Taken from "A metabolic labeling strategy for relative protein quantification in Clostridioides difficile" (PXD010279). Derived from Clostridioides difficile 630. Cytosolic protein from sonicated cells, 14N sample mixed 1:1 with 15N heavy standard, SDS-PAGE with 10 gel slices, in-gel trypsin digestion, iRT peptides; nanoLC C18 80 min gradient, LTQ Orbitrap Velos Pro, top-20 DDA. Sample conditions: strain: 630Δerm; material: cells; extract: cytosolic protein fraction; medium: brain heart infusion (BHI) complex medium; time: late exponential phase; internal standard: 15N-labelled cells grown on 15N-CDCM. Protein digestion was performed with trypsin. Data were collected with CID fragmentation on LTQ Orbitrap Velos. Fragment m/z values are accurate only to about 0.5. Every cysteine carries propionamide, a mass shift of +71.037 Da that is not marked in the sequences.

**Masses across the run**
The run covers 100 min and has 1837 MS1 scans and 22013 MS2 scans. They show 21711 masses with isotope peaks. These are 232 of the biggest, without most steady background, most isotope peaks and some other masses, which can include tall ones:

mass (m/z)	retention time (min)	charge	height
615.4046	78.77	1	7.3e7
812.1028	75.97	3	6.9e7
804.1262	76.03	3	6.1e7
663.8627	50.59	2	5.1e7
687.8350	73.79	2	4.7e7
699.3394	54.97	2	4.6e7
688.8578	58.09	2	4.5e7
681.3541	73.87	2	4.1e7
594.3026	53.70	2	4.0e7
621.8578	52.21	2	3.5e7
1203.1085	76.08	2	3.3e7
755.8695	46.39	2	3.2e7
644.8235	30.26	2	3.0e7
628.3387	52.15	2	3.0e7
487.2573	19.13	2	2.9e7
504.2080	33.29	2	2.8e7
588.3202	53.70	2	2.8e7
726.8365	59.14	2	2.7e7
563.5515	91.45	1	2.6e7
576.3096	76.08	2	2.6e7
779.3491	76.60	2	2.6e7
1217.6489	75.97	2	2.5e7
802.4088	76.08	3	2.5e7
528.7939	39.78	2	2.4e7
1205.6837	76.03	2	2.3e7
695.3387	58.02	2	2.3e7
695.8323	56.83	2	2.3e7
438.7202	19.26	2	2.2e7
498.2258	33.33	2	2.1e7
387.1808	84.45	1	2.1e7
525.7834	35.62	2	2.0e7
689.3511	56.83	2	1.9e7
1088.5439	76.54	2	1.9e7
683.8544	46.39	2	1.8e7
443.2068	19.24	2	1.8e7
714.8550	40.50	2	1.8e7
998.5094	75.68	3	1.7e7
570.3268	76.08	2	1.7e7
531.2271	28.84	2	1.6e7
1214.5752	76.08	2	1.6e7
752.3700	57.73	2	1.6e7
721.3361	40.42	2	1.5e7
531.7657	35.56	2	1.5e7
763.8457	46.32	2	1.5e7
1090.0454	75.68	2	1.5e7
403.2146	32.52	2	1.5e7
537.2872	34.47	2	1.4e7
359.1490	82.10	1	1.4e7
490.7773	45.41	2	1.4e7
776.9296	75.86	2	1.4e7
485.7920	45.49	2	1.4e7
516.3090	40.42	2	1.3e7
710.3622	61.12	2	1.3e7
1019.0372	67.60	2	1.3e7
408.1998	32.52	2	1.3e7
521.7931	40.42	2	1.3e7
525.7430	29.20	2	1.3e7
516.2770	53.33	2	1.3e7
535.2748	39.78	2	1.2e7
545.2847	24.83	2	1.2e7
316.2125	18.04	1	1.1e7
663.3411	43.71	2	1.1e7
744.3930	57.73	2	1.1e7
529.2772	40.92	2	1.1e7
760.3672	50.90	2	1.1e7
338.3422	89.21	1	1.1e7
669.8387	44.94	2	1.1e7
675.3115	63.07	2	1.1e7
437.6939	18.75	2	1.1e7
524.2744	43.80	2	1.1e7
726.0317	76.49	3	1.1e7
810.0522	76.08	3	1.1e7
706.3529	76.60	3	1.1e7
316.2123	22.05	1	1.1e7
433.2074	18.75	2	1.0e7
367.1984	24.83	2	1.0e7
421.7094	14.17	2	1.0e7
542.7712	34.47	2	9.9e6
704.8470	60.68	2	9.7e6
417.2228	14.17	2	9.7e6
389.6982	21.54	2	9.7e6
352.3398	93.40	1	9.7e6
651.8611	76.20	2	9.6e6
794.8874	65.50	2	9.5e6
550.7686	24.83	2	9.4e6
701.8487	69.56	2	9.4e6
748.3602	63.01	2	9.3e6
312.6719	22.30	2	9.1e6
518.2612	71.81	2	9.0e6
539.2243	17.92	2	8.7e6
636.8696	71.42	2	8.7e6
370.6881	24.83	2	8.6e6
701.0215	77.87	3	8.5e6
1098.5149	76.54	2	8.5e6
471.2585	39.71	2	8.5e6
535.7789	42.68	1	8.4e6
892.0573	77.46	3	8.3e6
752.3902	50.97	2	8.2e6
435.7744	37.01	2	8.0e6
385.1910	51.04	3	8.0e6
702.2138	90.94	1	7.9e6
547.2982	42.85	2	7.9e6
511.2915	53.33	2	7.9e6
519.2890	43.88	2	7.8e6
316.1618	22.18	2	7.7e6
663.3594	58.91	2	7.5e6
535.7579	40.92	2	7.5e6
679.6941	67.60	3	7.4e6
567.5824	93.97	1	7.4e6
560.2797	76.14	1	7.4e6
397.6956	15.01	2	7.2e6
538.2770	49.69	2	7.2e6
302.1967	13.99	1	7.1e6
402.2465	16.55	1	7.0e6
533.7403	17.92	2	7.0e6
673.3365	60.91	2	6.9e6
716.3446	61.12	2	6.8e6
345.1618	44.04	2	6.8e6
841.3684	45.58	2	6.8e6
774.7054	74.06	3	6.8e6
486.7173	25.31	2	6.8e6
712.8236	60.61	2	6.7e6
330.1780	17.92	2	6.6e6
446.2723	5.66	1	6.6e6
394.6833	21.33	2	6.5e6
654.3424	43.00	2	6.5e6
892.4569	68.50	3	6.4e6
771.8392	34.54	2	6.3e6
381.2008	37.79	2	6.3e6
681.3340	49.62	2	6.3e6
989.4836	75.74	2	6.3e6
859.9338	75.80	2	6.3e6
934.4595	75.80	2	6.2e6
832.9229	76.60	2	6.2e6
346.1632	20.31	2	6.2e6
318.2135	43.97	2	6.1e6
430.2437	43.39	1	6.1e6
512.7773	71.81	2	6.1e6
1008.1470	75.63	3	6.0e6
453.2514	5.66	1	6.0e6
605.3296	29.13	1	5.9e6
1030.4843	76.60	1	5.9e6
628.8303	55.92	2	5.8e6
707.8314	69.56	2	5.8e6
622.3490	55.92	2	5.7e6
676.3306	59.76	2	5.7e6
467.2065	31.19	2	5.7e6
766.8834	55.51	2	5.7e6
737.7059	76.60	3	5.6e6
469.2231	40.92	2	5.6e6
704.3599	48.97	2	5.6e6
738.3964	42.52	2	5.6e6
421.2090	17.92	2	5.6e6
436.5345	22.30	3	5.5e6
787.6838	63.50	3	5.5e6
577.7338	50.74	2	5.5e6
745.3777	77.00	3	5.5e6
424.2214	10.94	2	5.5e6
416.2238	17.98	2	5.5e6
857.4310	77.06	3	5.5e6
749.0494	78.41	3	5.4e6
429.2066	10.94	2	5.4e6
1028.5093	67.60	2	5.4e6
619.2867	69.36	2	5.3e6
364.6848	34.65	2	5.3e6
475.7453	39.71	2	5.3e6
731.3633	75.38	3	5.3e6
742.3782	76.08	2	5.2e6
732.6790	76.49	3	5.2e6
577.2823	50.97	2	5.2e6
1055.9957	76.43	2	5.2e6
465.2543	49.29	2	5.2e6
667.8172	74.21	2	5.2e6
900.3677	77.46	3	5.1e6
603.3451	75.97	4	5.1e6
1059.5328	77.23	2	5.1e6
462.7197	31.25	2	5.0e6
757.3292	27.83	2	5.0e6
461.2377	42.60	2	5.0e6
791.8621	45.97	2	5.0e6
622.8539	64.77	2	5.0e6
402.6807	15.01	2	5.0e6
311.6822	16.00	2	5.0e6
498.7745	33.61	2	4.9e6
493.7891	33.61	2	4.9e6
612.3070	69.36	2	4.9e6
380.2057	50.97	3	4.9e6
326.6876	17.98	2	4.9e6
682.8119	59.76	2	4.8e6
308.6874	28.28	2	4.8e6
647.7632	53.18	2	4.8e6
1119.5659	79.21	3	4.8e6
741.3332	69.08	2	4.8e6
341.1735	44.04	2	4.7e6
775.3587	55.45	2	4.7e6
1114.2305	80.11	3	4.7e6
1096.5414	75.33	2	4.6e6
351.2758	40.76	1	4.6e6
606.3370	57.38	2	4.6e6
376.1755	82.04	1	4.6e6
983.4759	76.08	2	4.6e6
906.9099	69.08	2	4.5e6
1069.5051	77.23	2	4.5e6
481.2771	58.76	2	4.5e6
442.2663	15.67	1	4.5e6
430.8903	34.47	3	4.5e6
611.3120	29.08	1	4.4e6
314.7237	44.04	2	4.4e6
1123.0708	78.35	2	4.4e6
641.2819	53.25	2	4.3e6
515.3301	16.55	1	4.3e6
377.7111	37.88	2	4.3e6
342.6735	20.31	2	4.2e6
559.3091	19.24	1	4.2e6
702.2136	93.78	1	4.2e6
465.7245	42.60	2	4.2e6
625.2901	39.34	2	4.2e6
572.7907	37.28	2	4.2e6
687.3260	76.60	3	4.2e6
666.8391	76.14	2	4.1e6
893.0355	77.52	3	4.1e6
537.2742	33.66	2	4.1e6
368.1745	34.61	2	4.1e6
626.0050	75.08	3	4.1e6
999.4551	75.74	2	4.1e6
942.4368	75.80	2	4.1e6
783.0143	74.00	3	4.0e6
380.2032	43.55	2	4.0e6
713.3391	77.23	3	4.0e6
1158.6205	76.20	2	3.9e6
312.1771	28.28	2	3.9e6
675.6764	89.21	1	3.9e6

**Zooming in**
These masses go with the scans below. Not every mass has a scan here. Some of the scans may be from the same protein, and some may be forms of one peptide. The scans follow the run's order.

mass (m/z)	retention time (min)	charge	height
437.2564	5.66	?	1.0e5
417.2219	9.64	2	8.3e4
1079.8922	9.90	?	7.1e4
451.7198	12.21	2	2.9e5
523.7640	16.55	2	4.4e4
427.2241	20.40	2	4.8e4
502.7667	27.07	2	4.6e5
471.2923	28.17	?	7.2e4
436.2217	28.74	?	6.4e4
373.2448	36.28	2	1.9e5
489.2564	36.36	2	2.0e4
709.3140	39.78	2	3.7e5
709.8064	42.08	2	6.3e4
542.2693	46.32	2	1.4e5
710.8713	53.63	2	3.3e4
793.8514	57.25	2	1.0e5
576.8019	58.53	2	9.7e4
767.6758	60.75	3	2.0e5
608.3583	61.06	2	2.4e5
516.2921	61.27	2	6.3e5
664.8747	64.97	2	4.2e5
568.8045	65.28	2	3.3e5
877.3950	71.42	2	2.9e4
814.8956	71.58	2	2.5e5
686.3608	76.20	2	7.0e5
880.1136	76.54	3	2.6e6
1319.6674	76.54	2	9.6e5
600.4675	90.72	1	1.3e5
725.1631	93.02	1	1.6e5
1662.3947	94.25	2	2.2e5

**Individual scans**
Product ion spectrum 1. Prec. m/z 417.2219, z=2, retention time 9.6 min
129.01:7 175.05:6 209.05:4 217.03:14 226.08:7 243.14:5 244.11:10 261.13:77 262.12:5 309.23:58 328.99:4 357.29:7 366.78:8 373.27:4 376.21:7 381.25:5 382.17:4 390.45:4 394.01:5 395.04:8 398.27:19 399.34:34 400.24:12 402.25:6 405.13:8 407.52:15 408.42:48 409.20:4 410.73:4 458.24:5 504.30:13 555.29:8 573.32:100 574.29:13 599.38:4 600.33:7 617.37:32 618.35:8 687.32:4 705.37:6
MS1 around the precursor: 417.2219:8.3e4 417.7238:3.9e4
Fragment ions: y2 +NK (261.13); y3 +D (376.21); y4 +K (504.30); y5 +I (617.37); y5²⁺ (309.23); y6²⁺ +D (366.78); b2 +TD (217.03); b4 +IK (458.24); b5 +D (573.32); b6 +N (687.32); y1-H2O (129.01); y2-H2O (243.14); y2-NH3 (244.11); y5-H2O (599.38); y5-NH3 (600.33); b5-H2O (555.29); precursor-H2O²⁺ (408.42); b5+i (574.29); y5+i (618.35)
Peptide call: TDIKDNK [fairly confident]

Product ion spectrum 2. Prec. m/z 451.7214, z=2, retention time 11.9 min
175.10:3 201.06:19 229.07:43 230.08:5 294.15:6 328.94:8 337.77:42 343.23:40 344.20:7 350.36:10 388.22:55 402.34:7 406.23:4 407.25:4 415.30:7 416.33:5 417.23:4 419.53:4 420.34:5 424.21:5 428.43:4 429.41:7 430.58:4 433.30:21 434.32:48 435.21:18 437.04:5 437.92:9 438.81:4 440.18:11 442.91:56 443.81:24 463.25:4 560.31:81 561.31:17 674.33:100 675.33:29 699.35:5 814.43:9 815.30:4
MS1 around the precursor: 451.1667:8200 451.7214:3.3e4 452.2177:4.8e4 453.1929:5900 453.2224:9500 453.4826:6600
Fragment ions: y1 +R (175.10); y4 +SSN (463.25); y5 +P (560.31); y6 +N (674.33); y6²⁺ (337.77); y7²⁺ +E (402.34); b2 +VE (229.07); b3 +N (343.23); b4 +P (440.18); a2 (201.06); precursor-H2O²⁺ (442.91); y5+i (561.31); y6+i (675.33)
Peptide call: VENPSSNR [fairly confident]

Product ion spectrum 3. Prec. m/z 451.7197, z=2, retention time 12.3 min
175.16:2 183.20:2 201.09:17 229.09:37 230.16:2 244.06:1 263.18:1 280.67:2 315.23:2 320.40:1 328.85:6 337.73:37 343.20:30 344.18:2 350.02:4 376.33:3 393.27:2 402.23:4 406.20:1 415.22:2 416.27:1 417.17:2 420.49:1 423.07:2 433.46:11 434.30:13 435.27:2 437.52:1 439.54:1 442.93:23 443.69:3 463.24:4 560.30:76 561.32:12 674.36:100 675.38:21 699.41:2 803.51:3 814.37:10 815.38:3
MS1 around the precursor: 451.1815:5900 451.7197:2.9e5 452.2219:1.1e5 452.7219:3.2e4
The same precursor as scan 2 and at about the same time. The peaks in common include that scan's b2, b3, y1, y4, y5, y6, y6²⁺ and y7²⁺.
Fragment ions: y1 +R (175.16); y3 +SN (376.33); y4 +S (463.24); y5 +P (560.30); y5²⁺ (280.67); y6 +N (674.36); y6²⁺ (337.73); y7 +E (803.51); y7²⁺ (402.23); b2 +VE (229.09); b3 +N (343.20); y6-H2O²⁺ (328.85); y7-H2O²⁺ (393.27); a2 (201.09); precursor-H2O²⁺ (442.93); y5+i (561.32); y6+i (675.38)
Peptide call: VENPSSNR [confident]

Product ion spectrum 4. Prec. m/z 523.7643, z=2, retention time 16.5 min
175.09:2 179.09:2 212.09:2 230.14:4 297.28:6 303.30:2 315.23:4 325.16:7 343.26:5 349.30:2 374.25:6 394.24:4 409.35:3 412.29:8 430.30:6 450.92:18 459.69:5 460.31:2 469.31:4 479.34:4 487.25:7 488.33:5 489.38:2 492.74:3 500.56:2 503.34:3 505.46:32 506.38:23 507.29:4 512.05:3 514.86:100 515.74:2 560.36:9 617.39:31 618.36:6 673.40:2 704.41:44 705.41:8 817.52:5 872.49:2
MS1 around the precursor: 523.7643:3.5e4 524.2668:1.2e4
Fragment ions: y1 +R (175.09); y2 +Q (303.30); y3 +A (374.25); y4 +E (503.34); y5 +G (560.36); y6 +G (617.39); y7 +S (704.41); y8 +L (817.52); y8²⁺ (409.35); b3 +AGT (230.14); b4 +L (343.26); b5 +S (430.30); b6 +G (487.25); b8 +GE (673.40); b10 +AQ (872.49); y9-H2O²⁺ (450.92); b3-H2O (212.09); b4-H2O (325.16); b5-H2O (412.29); b6-H2O (469.31); a4 (315.23); precursor-H2O²⁺ (514.86); y6+i (618.36); y7+i (705.41)
Peptide call: AGTLSGGEAQR [confident]

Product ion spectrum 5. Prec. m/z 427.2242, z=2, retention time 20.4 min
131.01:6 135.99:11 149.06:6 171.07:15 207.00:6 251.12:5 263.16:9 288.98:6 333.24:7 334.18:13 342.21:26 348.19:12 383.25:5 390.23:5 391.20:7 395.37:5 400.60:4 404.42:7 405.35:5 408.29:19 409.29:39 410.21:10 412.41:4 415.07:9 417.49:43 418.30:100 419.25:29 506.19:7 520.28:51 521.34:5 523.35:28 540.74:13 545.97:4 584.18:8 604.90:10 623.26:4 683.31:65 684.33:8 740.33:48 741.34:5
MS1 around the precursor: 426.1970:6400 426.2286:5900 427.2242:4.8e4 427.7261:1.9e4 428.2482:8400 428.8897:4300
Fragment ions: y3 +SNK (348.19); y4 +A (419.25); y5 +T (520.28); y6 +Y (683.31); y6²⁺ (342.21); y7 +G (740.33); b2 +LG (171.07); b3 +Y (334.18); b5 +TA (506.19); precursor-H2O²⁺ (418.30); Imm-Y (135.99); y5+i (521.34); y6+i (684.33); y7+i (741.34)
Peptide call: LGYTASNK [confident]

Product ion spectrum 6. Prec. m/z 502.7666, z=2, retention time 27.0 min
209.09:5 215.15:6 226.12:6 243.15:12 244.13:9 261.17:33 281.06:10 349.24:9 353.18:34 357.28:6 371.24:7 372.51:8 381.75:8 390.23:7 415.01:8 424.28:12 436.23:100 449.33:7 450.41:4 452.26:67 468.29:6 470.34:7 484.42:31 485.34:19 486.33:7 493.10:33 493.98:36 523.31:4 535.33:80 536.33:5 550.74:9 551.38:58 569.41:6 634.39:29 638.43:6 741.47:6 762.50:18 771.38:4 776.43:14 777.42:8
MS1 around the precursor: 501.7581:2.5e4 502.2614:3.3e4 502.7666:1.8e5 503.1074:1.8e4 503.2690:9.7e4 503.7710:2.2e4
Fragment ions: y3 +DSK (349.24); y4 +S (436.23); y5 +V (535.33); y6 +V (634.39); y7 +Q (762.50); y7²⁺ (381.75); b2 +EI (243.15); b3 +Q (371.24); b4 +V (470.34); b5 +V (569.41); b7 +SD (771.38); b2-NH3 (226.12); b3-H2O (353.18); b4-H2O (452.26); b5-H2O (551.38); b6-H2O (638.43); a2 (215.15); precursor-H2O²⁺ (493.98); y5+i (536.33)
Peptide call: EIQVVSDSK [confident]

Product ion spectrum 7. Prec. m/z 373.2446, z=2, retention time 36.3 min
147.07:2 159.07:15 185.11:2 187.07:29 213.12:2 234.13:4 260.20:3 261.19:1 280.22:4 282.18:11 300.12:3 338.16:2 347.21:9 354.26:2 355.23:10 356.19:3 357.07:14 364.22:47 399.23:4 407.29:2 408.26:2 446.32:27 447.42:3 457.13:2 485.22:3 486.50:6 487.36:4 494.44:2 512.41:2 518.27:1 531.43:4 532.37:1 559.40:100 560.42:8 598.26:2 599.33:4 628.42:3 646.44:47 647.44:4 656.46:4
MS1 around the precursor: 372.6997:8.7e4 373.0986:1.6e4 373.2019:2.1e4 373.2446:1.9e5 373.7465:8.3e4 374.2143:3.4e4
Fragment ions: y1 +K (147.07); y2 +S (234.13); y3 +L (347.21); y4 +V (446.32); y5 +I (559.40); y5²⁺ (280.22); y6 +S (646.44); b2 +VS (187.07); b3 +I (300.12); b4 +V (399.23); b6 +LS (599.33); y6-H2O (628.42); b3-H2O (282.18); a2 (159.07); precursor-H2O²⁺ (364.22); y4+i (447.42); y5+i (560.42); y6+i (647.44)
Peptide call: VSIVLSK [confident]

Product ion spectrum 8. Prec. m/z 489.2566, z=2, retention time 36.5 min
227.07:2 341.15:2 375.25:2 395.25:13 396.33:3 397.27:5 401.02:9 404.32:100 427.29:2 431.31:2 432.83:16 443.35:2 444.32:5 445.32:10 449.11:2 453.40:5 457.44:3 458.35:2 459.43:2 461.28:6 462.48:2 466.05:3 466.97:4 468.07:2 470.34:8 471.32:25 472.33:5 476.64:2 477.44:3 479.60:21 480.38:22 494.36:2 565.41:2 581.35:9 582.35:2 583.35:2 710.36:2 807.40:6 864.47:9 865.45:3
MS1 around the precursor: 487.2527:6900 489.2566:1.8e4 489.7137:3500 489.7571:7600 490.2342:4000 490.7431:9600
Fragment ions: y3 +GYR (395.25); y5 +SV (581.35); y6 +E (710.36); y7 +P (807.40); y7²⁺ (404.32); y8 +G (864.47); y8²⁺ (432.83); b4 (397.27); b6 +SV (583.35); b6-H2O (565.41); precursor-H2O²⁺ (480.38); y3+i (396.33); y5+i (582.35); y8+i (865.45)
Peptide call: IGPESVGYR [confident]

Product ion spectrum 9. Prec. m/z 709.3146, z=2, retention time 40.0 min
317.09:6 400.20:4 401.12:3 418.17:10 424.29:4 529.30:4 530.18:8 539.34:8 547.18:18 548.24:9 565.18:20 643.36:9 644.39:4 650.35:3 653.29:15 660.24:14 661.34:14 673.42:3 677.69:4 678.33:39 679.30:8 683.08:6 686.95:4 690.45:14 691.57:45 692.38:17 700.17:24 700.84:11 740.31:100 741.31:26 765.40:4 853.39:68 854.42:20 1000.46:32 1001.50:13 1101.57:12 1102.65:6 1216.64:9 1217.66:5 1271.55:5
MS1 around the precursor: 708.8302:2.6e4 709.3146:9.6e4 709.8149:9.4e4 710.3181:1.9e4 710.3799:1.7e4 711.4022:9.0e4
Fragment ions: y3 +NYK (424.29); y4 +D (539.34); y5 +N (653.29); y6 +S (740.31); y7 +I (853.39); y8 +F (1000.46); y9 +T (1101.57); y10 +D (1216.64); b3 +SND (317.09); b4 +T (418.17); b5 +F (565.18); b6 +I (678.33); b7 +S (765.40); b11 (1271.55); b4-H2O (400.20); b5-H2O (547.18); b6-H2O (660.24); b6-NH3 (661.34); a6 (650.35); precursor-H2O²⁺ (700.17); b6+i (679.30); y6+i (741.31); y7+i (854.42); y8+i (1001.50); y9+i (1102.65); y10+i (1217.66)
Peptide call: SNDTFISNDNYK [confident]

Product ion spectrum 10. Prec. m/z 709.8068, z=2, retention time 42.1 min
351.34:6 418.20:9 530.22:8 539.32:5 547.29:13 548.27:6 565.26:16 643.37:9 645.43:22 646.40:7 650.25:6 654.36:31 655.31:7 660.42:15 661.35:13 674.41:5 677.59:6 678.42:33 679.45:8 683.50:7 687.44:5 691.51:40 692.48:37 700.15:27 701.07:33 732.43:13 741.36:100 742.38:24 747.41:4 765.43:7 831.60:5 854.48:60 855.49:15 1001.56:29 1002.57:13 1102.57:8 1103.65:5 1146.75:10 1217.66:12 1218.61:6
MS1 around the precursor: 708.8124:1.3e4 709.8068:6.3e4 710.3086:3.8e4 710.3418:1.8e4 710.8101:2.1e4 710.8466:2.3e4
Against scan 9, this peptide measures about 0.98 Da heavier. The peaks in common include scan 9's b4, b5, b6, b7 and y4.
Fragment ions: y4 (539.32); y5 +N(+0.98) (654.36); y6 +S (741.36); y7 +I (854.48); y8 +F (1001.56); y9 +T (1102.57); y10 +D (1217.66); b4 (418.20); b5 +F (565.26); b6 +I (678.42); b7 +S (765.43); b5-H2O (547.29); b6-H2O (660.42); b7-H2O (747.41); precursor-H2O²⁺ (701.07); y5+i (655.31); b6+i (679.45); y6+i (742.38); y7+i (855.49); y8+i (1002.57); y9+i (1103.65); y10+i (1218.61)
Peptide call: SNDTFISN(+0.98)DNYK [leaning] or SNDTFISNDN(+0.98)YK [doubtful]

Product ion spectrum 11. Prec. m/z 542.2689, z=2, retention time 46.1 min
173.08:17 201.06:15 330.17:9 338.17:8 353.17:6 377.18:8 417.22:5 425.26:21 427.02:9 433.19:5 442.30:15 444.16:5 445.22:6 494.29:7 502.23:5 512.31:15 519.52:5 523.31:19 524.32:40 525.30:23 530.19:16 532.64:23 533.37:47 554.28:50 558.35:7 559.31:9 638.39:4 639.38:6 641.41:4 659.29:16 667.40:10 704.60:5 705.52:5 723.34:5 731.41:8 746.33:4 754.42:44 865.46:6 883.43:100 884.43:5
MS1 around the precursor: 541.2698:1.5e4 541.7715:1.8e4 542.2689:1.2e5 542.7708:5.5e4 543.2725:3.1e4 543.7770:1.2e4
Fragment ions: y2 +YR (338.17); y3 +S (425.26); y4 +E (554.28); y5 +L (667.40); y6 +S (754.42); y7 +E (883.43); y7²⁺ (442.30); b2 +SI (201.06); b3 +E (330.17); b4 +S (417.22); b5 +L (530.19); b6 +E (659.29); b7 +S (746.33); y7-H2O (865.46); y7-H2O²⁺ (433.19); b5-H2O (512.31); b6-H2O (641.41); a2 (173.08); a5 (502.23); precursor-H2O²⁺ (533.37); y7+i (884.43)
Peptide call: SIESLESYR [confident]

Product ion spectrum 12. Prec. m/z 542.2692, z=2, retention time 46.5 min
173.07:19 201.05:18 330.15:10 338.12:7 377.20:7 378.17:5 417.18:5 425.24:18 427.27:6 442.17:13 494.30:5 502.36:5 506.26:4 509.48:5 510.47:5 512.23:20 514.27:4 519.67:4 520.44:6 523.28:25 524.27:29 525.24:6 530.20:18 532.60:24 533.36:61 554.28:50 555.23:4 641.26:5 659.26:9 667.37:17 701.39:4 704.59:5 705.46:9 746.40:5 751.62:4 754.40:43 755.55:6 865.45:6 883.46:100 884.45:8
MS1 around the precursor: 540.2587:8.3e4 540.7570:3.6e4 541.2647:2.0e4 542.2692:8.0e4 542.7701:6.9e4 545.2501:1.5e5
The same precursor as scan 11 and at about the same time. Recurring here: that scan's b7, y2, y3, y4, y5, y6, y7 and y7²⁺.
Fragment ions: y2 +YR (338.12); y3 +S (425.24); y4 +E (554.28); y5 +L (667.37); y6 +S (754.40); y7 +E (883.46); y7²⁺ (442.17); b2 +SI (201.05); b3 +E (330.15); b4 +S (417.18); b5 +L (530.20); b6 +E (659.26); b7 +S (746.40); y7-H2O (865.45); b5-H2O (512.23); b6-H2O (641.26); a2 (173.07); a5 (502.36); precursor-H2O²⁺ (533.36); y4+i (555.23); y6+i (755.55); y7+i (884.45)
Peptide call: SIESLESYR [confident]

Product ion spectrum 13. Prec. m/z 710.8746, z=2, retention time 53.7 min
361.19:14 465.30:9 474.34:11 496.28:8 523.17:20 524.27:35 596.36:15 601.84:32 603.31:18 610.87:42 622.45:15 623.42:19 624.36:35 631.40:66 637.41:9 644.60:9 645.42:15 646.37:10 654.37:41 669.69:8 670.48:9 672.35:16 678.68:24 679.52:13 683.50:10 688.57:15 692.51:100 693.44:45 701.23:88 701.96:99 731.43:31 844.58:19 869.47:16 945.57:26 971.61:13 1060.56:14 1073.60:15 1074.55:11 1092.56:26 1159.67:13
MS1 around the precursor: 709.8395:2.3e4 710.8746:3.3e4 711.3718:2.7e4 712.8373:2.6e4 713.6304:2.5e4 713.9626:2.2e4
Fragment ions: y3 +VDK (361.19); y4 +I (474.34); y5 +E (603.31); y6 +Q (731.43); y7 +I (844.58); y8 +T (945.57); y9 +M(+15.99) (1092.56); y10²⁺ +Q (610.87); y11²⁺ +S (654.37); b9 (1060.56); b10 +V (1159.67); b6-H2O (672.35); precursor-H2O²⁺ (701.96)
Peptide call: ISQM(+15.99)TIQEIVDK [confident]

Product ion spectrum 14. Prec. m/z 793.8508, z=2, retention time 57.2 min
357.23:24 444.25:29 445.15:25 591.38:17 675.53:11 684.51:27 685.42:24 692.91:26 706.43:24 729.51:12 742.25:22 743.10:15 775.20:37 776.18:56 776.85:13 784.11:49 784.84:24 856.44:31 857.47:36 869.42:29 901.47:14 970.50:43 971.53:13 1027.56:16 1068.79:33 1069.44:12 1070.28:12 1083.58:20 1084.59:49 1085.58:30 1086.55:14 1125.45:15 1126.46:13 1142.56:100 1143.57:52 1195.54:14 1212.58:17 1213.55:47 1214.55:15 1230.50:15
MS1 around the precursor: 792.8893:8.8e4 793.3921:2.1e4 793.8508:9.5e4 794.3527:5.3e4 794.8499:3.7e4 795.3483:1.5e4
Fragment ions: y3 +PLK (357.23); y4 +S (444.25); y5 +F (591.38); y6 +D (706.43); y7 +Y (869.42); y8 +T (970.50); y10 +GD (1142.56); y11 +A (1213.55); y13²⁺ +GN (692.91); b5 (445.15); b12 (1230.50); y11-H2O (1195.54); b11-H2O (1125.45); precursor-H2O²⁺ (784.84); y8+i (971.53); b11-H2O+i (1126.46); y10+i (1143.57); y11+i (1214.55)
Peptide call: DSGNAGDTYDFSPLK [confident]

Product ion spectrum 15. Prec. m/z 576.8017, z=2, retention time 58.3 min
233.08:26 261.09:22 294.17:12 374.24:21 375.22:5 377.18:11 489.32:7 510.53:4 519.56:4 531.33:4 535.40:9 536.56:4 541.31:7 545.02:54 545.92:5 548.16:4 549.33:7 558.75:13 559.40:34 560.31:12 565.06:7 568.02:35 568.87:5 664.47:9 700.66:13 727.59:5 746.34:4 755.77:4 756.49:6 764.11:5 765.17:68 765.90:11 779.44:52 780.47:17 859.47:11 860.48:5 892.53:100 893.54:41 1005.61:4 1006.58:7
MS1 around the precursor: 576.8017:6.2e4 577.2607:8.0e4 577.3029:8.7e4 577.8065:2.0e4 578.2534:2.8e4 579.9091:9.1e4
Fragment ions: y2 +FK (294.17); y4 +QI (535.40); y5 +E (664.47); y6 +D (779.44); y7 +L (892.53); y8 +I (1005.61); b2 +M(+15.99)I (261.09); b3 +L (374.24); b4 +D (489.32); b6 +EQ (746.34); b7 +I (859.47); b8 +F (1006.58); a2 (233.08); precursor-H2O²⁺ (568.02); b3+i (375.22); y4+i (536.56); y6+i (780.47); b7+i (860.48); y7+i (893.54)
Peptide call: M(+15.99)ILDEQIFK [confident]

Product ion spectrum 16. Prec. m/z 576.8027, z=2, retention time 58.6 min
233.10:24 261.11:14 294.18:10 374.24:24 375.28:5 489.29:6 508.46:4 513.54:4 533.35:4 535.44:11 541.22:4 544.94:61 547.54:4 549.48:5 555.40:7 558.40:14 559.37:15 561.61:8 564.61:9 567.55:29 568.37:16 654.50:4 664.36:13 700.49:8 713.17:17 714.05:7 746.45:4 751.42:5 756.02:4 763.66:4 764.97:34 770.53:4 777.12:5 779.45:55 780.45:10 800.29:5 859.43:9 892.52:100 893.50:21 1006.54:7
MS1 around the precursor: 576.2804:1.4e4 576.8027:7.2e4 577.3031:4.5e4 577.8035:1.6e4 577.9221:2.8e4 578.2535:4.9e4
Same precursor as scan 15 and at about the same time. Recurring here: that scan's b6, b7, b8, y2, y4, y5, y6 and y7.
Fragment ions: y2 +FK (294.18); y4 +QI (535.44); y5 +E (664.36); y6 +D (779.45); y7 +L (892.52); b2 +M(+15.99)I (261.11); b3 +L (374.24); b4 +D (489.29); b6 +EQ (746.45); b7 +I (859.43); b8 +F (1006.54); a2 (233.10); b3+i (375.28); y6+i (780.45); y7+i (893.50)
Peptide call: M(+15.99)ILDEQIFK [confident]

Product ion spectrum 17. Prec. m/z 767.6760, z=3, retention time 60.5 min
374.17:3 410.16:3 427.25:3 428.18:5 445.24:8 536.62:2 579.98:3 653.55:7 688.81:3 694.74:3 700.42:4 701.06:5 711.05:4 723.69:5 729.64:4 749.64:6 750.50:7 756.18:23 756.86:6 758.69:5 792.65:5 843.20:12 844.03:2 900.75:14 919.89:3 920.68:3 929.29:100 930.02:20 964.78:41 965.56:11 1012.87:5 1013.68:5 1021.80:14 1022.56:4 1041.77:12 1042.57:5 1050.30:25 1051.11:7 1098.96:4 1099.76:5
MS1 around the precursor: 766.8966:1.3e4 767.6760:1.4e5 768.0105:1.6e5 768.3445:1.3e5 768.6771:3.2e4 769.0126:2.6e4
Fragment ions: y10²⁺ (579.98); y11²⁺ +F (653.55); y12²⁺ +D (711.05); y13²⁺ +Y (792.65); y14²⁺ +T (843.20); y15²⁺ +D (900.75); y16²⁺ +G (929.29); y17²⁺ +A (964.78); y19²⁺ +GN (1050.30); b4 (374.17); b5 +A (445.24); b5-H2O (427.25); b5-NH3 (428.18); y18²⁺ or b19²⁺ (1021.80)
Peptide call: DSGNAGDTYDFSPLKNDEDIK [confident]

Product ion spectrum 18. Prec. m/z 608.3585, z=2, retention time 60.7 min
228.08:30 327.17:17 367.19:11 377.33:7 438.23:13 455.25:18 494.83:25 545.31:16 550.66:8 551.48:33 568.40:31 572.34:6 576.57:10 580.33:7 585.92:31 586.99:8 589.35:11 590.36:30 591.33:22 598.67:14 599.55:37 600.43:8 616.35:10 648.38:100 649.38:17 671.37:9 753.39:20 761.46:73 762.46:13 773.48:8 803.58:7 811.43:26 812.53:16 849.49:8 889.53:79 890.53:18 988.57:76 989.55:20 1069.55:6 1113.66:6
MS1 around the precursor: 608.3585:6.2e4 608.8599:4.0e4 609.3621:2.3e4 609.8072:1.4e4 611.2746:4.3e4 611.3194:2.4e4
Fragment ions: y3 +GYK (367.19); y5 +AL (551.48); y6 +P (648.38); y7 +L (761.46); y8 +Q (889.53); y9 +V (988.57); y9²⁺ (494.83); b2 +IN (228.08); b3 +V (327.17); b4 +Q (455.25); b5 +L (568.40); b8 +PAL (849.49); b10 +GY (1069.55); b4-NH3 (438.23); precursor-H2O²⁺ (599.55); y6+i (649.38); y7+i (762.46); y8+i (890.53); y9+i (989.55)
Peptide call: INVQLPALGYK [confident]

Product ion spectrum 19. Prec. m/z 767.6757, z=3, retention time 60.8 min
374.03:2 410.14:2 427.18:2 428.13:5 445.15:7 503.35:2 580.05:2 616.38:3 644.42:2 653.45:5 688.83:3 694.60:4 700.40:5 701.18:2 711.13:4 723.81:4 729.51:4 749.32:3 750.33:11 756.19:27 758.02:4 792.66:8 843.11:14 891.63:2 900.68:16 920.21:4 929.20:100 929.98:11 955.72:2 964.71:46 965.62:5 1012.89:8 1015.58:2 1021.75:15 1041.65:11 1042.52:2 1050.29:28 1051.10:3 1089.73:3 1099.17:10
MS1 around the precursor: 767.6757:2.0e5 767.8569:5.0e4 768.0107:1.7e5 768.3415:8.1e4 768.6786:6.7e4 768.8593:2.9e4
Same precursor as scan 17 and at about the same time. The peaks in common include scan 17's y11²⁺, y12²⁺, y13²⁺, y14²⁺, y15²⁺, y16²⁺, y17²⁺ and y19²⁺.
Fragment ions: y10²⁺ (580.05); y11²⁺ +F (653.45); y12²⁺ +D (711.13); y13²⁺ +Y (792.66); y14²⁺ +T (843.11); y15²⁺ +D (900.68); y16²⁺ +G (929.20); y17²⁺ +A (964.71); y19²⁺ +GN (1050.29); b4 (374.03); b5 +A (445.15); b5-NH3 (428.13); y18²⁺ or b19²⁺ (1021.75)
Peptide call: DSGNAGDTYDFSPLKNDEDIK [confident]

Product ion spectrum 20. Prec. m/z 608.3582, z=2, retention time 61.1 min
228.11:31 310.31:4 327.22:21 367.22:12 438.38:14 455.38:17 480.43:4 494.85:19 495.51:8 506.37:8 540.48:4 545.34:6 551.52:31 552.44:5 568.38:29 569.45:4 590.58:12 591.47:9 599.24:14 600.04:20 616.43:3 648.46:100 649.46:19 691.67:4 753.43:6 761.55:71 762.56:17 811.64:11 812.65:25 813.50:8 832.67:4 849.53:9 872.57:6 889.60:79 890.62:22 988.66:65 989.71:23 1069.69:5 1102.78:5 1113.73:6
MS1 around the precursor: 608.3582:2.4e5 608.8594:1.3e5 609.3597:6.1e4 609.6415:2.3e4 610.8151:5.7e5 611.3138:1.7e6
The same precursor as scan 18 and at about the same time. Recurring here: that scan's b10, y3, y5, y6, y7, y8, y9 and y9²⁺.
Fragment ions: y3 +GYK (367.22); y4 +L (480.43); y5 +A (551.52); y6 +P (648.46); y7 +L (761.55); y8 +Q (889.60); y9 +V (988.66); y9²⁺ (494.85); y10 +N (1102.78); b2 +IN (228.11); b3 +V (327.22); b4 +Q (455.38); b5 +L (568.38); b8 +PAL (849.53); b10 +GY (1069.69); y8-NH3 (872.57); b4-NH3 (438.38); b8-NH3 (832.67); a5 (540.48); precursor-H2O²⁺ (599.24); y5+i (552.44); b5+i (569.45); y6+i (649.46); y7+i (762.56); y8+i (890.62); y9+i (989.71)
Peptide call: INVQLPALGYK [confident]

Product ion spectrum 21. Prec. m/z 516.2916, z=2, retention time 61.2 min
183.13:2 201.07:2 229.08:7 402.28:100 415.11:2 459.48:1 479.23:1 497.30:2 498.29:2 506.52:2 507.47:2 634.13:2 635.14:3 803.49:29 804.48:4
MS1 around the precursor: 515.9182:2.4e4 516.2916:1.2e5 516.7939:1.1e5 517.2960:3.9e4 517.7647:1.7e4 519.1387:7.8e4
Fragment ions: y5 (635.14); y7 +PA (803.49); y7²⁺ (402.28); b2 +LD (229.08); y7+i (804.48)
Peptide call: LDPAIDFIK [fairly confident]

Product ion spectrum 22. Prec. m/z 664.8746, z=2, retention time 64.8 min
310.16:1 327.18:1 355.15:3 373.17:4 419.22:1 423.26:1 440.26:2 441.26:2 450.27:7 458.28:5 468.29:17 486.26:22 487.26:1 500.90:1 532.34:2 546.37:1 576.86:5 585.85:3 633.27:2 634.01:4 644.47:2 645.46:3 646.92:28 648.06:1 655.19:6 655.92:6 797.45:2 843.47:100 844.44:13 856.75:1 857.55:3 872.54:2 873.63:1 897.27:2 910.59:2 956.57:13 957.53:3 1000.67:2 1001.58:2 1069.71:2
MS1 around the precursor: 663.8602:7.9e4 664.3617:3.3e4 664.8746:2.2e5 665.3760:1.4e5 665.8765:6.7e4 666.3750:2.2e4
Fragment ions: y3 +EDR (419.22); y4 +L (532.34); y5 +T (633.27); y7 +PL (843.47); y8 +L (956.57); y10²⁺ +TL (585.85); b4 (373.17); b5 +L (486.26); b8 +PLT (797.45); b9 +L (910.59); y10-H2O²⁺ (576.86); b4-H2O (355.15); b5-H2O (468.29); a5 (458.28); precursor-H2O²⁺ (655.92); b5+i (487.26); y7+i (844.44); y8+i (957.53)
Peptide call: GTTLLPLTLEDR [confident]

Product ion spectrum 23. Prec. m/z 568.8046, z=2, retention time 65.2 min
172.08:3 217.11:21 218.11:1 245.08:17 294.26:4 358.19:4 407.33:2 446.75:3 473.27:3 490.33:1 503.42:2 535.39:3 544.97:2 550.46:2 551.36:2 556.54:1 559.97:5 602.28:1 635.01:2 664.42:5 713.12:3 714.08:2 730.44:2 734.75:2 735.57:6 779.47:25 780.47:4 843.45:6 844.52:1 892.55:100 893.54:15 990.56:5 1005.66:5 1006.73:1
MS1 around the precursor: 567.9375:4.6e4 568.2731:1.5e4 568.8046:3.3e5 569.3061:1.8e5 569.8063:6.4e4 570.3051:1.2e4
Compared with scan 15, this peptide measures about 15.99 Da lighter. The peaks in common include that scan's y2, y4, y5, y6, y7 and y8. Moved by the same mass: scan 15's b2 to 245.08, b3 to 358.19, b4 to 473.27, b6 to 730.44, b7 to 843.45.
Fragment ions: y2 +FK (294.26); y3 +I (407.33); y4 +Q (535.39); y5 +E (664.42); y6 +D (779.47); y7 +L (892.55); y7²⁺ (446.75); y8 +I (1005.66); y8²⁺ (503.42); b2 +MI (245.08); b3 +L (358.19); b4 +D (473.27); b6 +EQ (730.44); b7 +I (843.45); b8 +F (990.56); a2 (217.11); precursor-H2O²⁺ (559.97); y6+i (780.47); b7+i (844.52); y7+i (893.54); y8+i (1006.73)
Peptide call: MILDEQIFK [confident]

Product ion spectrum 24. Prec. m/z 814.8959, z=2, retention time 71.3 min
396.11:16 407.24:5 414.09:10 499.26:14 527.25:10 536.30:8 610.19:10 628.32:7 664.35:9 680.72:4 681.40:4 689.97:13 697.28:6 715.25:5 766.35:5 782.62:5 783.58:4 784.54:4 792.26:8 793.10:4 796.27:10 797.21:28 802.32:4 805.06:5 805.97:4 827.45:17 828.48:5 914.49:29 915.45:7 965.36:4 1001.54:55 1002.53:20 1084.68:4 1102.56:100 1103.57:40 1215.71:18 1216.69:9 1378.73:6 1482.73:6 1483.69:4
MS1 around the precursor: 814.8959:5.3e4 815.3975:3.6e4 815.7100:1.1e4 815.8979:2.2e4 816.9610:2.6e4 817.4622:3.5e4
Fragment ions: y3 +FLK (407.24); y4 +E (536.30); y5 +Q (664.35); y6 +Y (827.45); y7 +S (914.49); y8 +S (1001.54); y9 +T (1102.56); y10 +I (1215.71); y11 +Y (1378.73); y11²⁺ (689.97); b3 +YSY (414.09); b4 +I (527.25); b5 +T (628.32); b6 +S (715.25); b7 +S (802.32); b8 +Y (965.36); b12 (1482.73); y9-H2O (1084.68); b3-H2O (396.11); b5-H2O (610.19); b6-H2O (697.28); a4 (499.26); y6+i (828.48); y7+i (915.45); y8+i (1002.53); y9+i (1103.57); y10+i (1216.69); b12+i (1483.69)
Peptide call: YSYITSSYQEFLK [confident]

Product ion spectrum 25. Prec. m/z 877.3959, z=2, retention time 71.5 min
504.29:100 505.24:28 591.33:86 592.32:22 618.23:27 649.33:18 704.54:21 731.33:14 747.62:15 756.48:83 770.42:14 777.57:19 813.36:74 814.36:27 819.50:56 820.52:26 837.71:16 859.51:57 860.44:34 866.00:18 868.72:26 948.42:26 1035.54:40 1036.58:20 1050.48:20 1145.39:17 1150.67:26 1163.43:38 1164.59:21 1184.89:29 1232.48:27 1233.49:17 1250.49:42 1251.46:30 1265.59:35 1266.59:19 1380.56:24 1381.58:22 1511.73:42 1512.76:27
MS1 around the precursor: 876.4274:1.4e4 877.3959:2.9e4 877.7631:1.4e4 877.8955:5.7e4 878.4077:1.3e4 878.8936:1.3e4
Fragment ions: y4 (504.29); y5 +S (591.33); y6 +L (704.54); y7 +D (819.50); y8 +E (948.42); y9 +S (1035.54); y10 +D (1150.67); y11 +D (1265.59); y12 +D (1380.56); y13 +M (1511.73); y13²⁺ (756.48); b9 (1050.48); b10 +L (1163.43); b11 +S (1250.49); b10-H2O (1145.39); b11-H2O (1232.48); precursor-H2O²⁺ (868.72); y4+i (505.24); y5+i (592.32); y7+i (820.52); y9+i (1036.58); b10+i (1164.59); b11-H2O+i (1233.49); b11+i (1251.46); y11+i (1266.59); y12+i (1381.58); y13+i (1512.76)
Peptide call: LEMDDDSEDLSPLFK [confident]

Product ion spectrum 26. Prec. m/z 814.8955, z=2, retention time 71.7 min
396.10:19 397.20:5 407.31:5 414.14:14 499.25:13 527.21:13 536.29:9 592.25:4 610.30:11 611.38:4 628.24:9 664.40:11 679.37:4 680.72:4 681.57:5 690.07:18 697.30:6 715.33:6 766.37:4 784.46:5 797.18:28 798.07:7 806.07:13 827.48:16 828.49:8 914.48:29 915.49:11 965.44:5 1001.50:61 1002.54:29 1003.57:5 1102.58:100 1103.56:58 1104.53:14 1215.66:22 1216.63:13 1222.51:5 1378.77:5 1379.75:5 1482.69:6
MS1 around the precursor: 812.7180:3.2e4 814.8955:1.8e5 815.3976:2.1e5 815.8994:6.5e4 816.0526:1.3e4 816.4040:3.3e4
The same precursor as scan 24 and at about the same time. Recurring here: that scan's y5, y6, y7, y8, y9, y10, y11 and y11²⁺.
Fragment ions: y3 +FLK (407.31); y4 +E (536.29); y5 +Q (664.40); y6 +Y (827.48); y7 +S (914.48); y8 +S (1001.50); y9 +T (1102.58); y10 +I (1215.66); y11 +Y (1378.77); y11²⁺ (690.07); b3 +YSY (414.14); b4 +I (527.21); b5 +T (628.24); b6 +S (715.33); b8 +SY (965.44); b10 +QE (1222.51); b12 +FL (1482.69); b3-H2O (396.10); b5-H2O (610.30); b6-H2O (697.30); b7-H2O (784.46); a4 (499.25); precursor-H2O²⁺ (806.07); b5-H2O+i (611.38); y6+i (828.49); y7+i (915.49); y8+i (1002.54); y9+i (1103.56); y10+i (1216.63); y11+i (1379.75)
Peptide call: YSYITSSYQEFLK [confident]

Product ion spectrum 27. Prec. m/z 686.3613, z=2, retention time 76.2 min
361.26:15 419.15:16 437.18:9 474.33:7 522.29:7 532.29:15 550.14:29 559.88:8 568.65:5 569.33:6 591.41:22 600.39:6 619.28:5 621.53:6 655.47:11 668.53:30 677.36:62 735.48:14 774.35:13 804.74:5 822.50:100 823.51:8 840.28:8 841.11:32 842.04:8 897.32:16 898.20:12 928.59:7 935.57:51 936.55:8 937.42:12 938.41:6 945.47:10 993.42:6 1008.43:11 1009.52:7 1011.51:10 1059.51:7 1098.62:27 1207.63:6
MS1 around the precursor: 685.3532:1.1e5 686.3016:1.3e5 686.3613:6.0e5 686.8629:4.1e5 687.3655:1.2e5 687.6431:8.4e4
Fragment ions: y3 +TLK (361.26); y4 +L (474.33); y5 +F (621.53); y6 +N (735.48); y7 +S (822.50); y8 +I (935.57); y9 +Y (1098.62); y10²⁺ +T (600.39); b4 (437.18); b9 (1011.51); y10-H2O²⁺ (591.41); b4-H2O (419.15); b5-H2O (532.29); b6-H2O (619.28); b9-H2O (993.42); b11-H2O (1207.63); a5 (522.29); b5 or y9²⁺ (550.14); precursor-H2O²⁺ (677.36); y7+i (823.51); y8+i (936.55)
Peptide call: DGTYISNFLTLK [confident]

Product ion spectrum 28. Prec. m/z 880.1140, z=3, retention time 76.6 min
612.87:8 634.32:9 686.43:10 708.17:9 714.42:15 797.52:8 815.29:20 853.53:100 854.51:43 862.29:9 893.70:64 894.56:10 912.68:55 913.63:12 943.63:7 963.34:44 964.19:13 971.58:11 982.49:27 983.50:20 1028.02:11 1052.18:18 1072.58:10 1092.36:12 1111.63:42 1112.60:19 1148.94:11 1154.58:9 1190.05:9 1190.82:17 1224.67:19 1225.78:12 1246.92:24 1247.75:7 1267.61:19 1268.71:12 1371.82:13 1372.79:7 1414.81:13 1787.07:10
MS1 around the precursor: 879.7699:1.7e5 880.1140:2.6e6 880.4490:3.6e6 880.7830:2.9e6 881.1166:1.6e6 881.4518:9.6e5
Fragment ions: y7 (853.53); y8 +E (982.49); y9 +E (1111.63); y10 +I (1224.67); y10²⁺ (612.87); y11 +F (1371.82); y16²⁺ (912.68); y17²⁺ +T (963.34); y18²⁺ +E (1028.02); y19²⁺ +E (1092.36); y20²⁺ +L (1148.94); b6 (714.42); b7 +T (815.29); b11 (1154.58); b12 +I (1267.61); b12²⁺ (634.32); b13 +F (1414.81); b13²⁺ (708.17); b16²⁺ +IEE (893.70); b19²⁺ +PGY (1052.18); b21²⁺ +YI (1190.05); y11²⁺ or a6 (686.43); b22²⁺ or y22-NH3²⁺ (1246.92); y7+i (854.51); y9+i (1112.60); y10+i (1225.78); b12+i (1268.71); y11+i (1372.79)
Peptide call: ENVLEETPAGNIFIEEPGYYILK [confident]

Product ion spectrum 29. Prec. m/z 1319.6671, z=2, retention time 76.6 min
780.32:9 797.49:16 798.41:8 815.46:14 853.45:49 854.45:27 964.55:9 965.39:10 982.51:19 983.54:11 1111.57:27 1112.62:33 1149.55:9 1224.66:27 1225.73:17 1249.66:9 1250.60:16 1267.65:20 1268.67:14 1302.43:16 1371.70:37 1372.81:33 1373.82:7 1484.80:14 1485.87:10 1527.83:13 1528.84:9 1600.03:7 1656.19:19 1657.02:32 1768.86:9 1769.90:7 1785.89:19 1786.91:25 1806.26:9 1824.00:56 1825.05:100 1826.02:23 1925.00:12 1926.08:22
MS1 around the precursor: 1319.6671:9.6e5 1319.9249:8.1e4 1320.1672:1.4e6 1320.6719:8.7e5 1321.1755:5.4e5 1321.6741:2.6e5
Same neutral mass as scan 28, in a different charge state and at about the same time. Shared peaks include that scan's b7, b12, y7, y8, y9, y10 and y11.
Fragment ions: y7 (853.45); y8 +E (982.51); y9 +E (1111.57); y10 +I (1224.66); y11 +F (1371.70); y12 +I (1484.80); y16 (1824.00); y17 +T (1925.00); b7 (815.46); b9 +PA (983.54); b12 +GNI (1267.65); b14 +FI (1527.83); b15 +E (1657.02); b16 +E (1785.89); y8-H2O (964.55); b7-H2O (797.49); b9-H2O (965.39); b12-H2O (1249.66); b12-NH3 (1250.60); b16-NH3 (1768.86); y7+i (854.45); y10+i (1225.73); b12+i (1268.67); y11+i (1372.81); y12+i (1485.87); b14+i (1528.84); b16-NH3+i (1769.90); b16+i (1786.91)
Peptide call: ENVLEETPAGNIFIEEPGYYILK [fairly confident]

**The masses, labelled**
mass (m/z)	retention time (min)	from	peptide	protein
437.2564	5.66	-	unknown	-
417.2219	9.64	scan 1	TDIKDNK	Alpha-mannosidase (Q184K1)
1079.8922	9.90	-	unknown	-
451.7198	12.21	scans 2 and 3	VENPSSNR	Alpha-mannosidase (Q184K1)
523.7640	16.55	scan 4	AGTLSGGEAQR	uvrA
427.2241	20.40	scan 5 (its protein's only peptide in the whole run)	LGYTASNK	aspC (rests on one peptide)
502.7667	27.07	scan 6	EIQVVSDSK	Alpha-mannosidase (Q184K1)
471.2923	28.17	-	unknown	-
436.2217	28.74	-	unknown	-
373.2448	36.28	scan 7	VSIVLSK	Alpha-mannosidase (Q184K1)
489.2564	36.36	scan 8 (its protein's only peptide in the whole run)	IGPESVGYR	Hydantoinase (X1W3M5) (rests on one peptide)
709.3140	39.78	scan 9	SNDTFISNDNYK	Alpha-mannosidase (Q184K1)
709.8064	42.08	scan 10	SNDTFISN(+0.98)DNYK (site uncertain)	Alpha-mannosidase (Q184K1)
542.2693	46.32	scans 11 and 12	SIESLESYR	Alpha-mannosidase (Q184K1)
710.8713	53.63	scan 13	ISQM(+15.99)TIQEIVDK	uvrA
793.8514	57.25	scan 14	DSGNAGDTYDFSPLK	Alpha-mannosidase (Q184K1)
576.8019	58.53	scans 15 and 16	M(+15.99)ILDEQIFK	Alpha-mannosidase (Q184K1)
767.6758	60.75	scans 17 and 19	DSGNAGDTYDFSPLKNDEDIK	Alpha-mannosidase (Q184K1)
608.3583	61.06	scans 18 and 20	INVQLPALGYK	Alpha-mannosidase (Q184K1)
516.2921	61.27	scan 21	LDPAIDFIK	Alpha-mannosidase (Q184K1)
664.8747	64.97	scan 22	GTTLLPLTLEDR	Alpha-mannosidase (Q184K1)
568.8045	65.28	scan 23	MILDEQIFK	Alpha-mannosidase (Q184K1)
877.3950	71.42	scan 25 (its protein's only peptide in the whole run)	LEMDDDSEDLSPLFK	bipA (rests on one peptide)
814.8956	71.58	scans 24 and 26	YSYITSSYQEFLK	Alpha-mannosidase (Q184K1)
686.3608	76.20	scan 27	DGTYISNFLTLK	Alpha-mannosidase (Q184K1)
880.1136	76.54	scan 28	ENVLEETPAGNIFIEEPGYYILK	Alpha-mannosidase (Q184K1)
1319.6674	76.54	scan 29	ENVLEETPAGNIFIEEPGYYILK	Alpha-mannosidase (Q184K1)
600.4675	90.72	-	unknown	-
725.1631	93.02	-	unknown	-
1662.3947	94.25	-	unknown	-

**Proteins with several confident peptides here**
- Scans 1, 2, 3, 6, 7, 9, 10, 11, 12, 14, 15, 16, 17, 18, 19, 20, 21, 22, 23, 24, 26, 27, 28 and 29: 15 peptides of Alpha-mannosidase (CD630_30120, Q184K1). These scans cover residues 196-204, 240-252, 256-264, 396-404, 426-448, 451-461, 478-489, 503-535, 556-567, 580-586, 612-618 and 817-833 of its 866 residues.
- Scans 4 and 13: 2 peptides of UvrABC system protein A (uvrA, Q180Q9). These scans cover residues 128-139 and 486-496 of its 941 residues.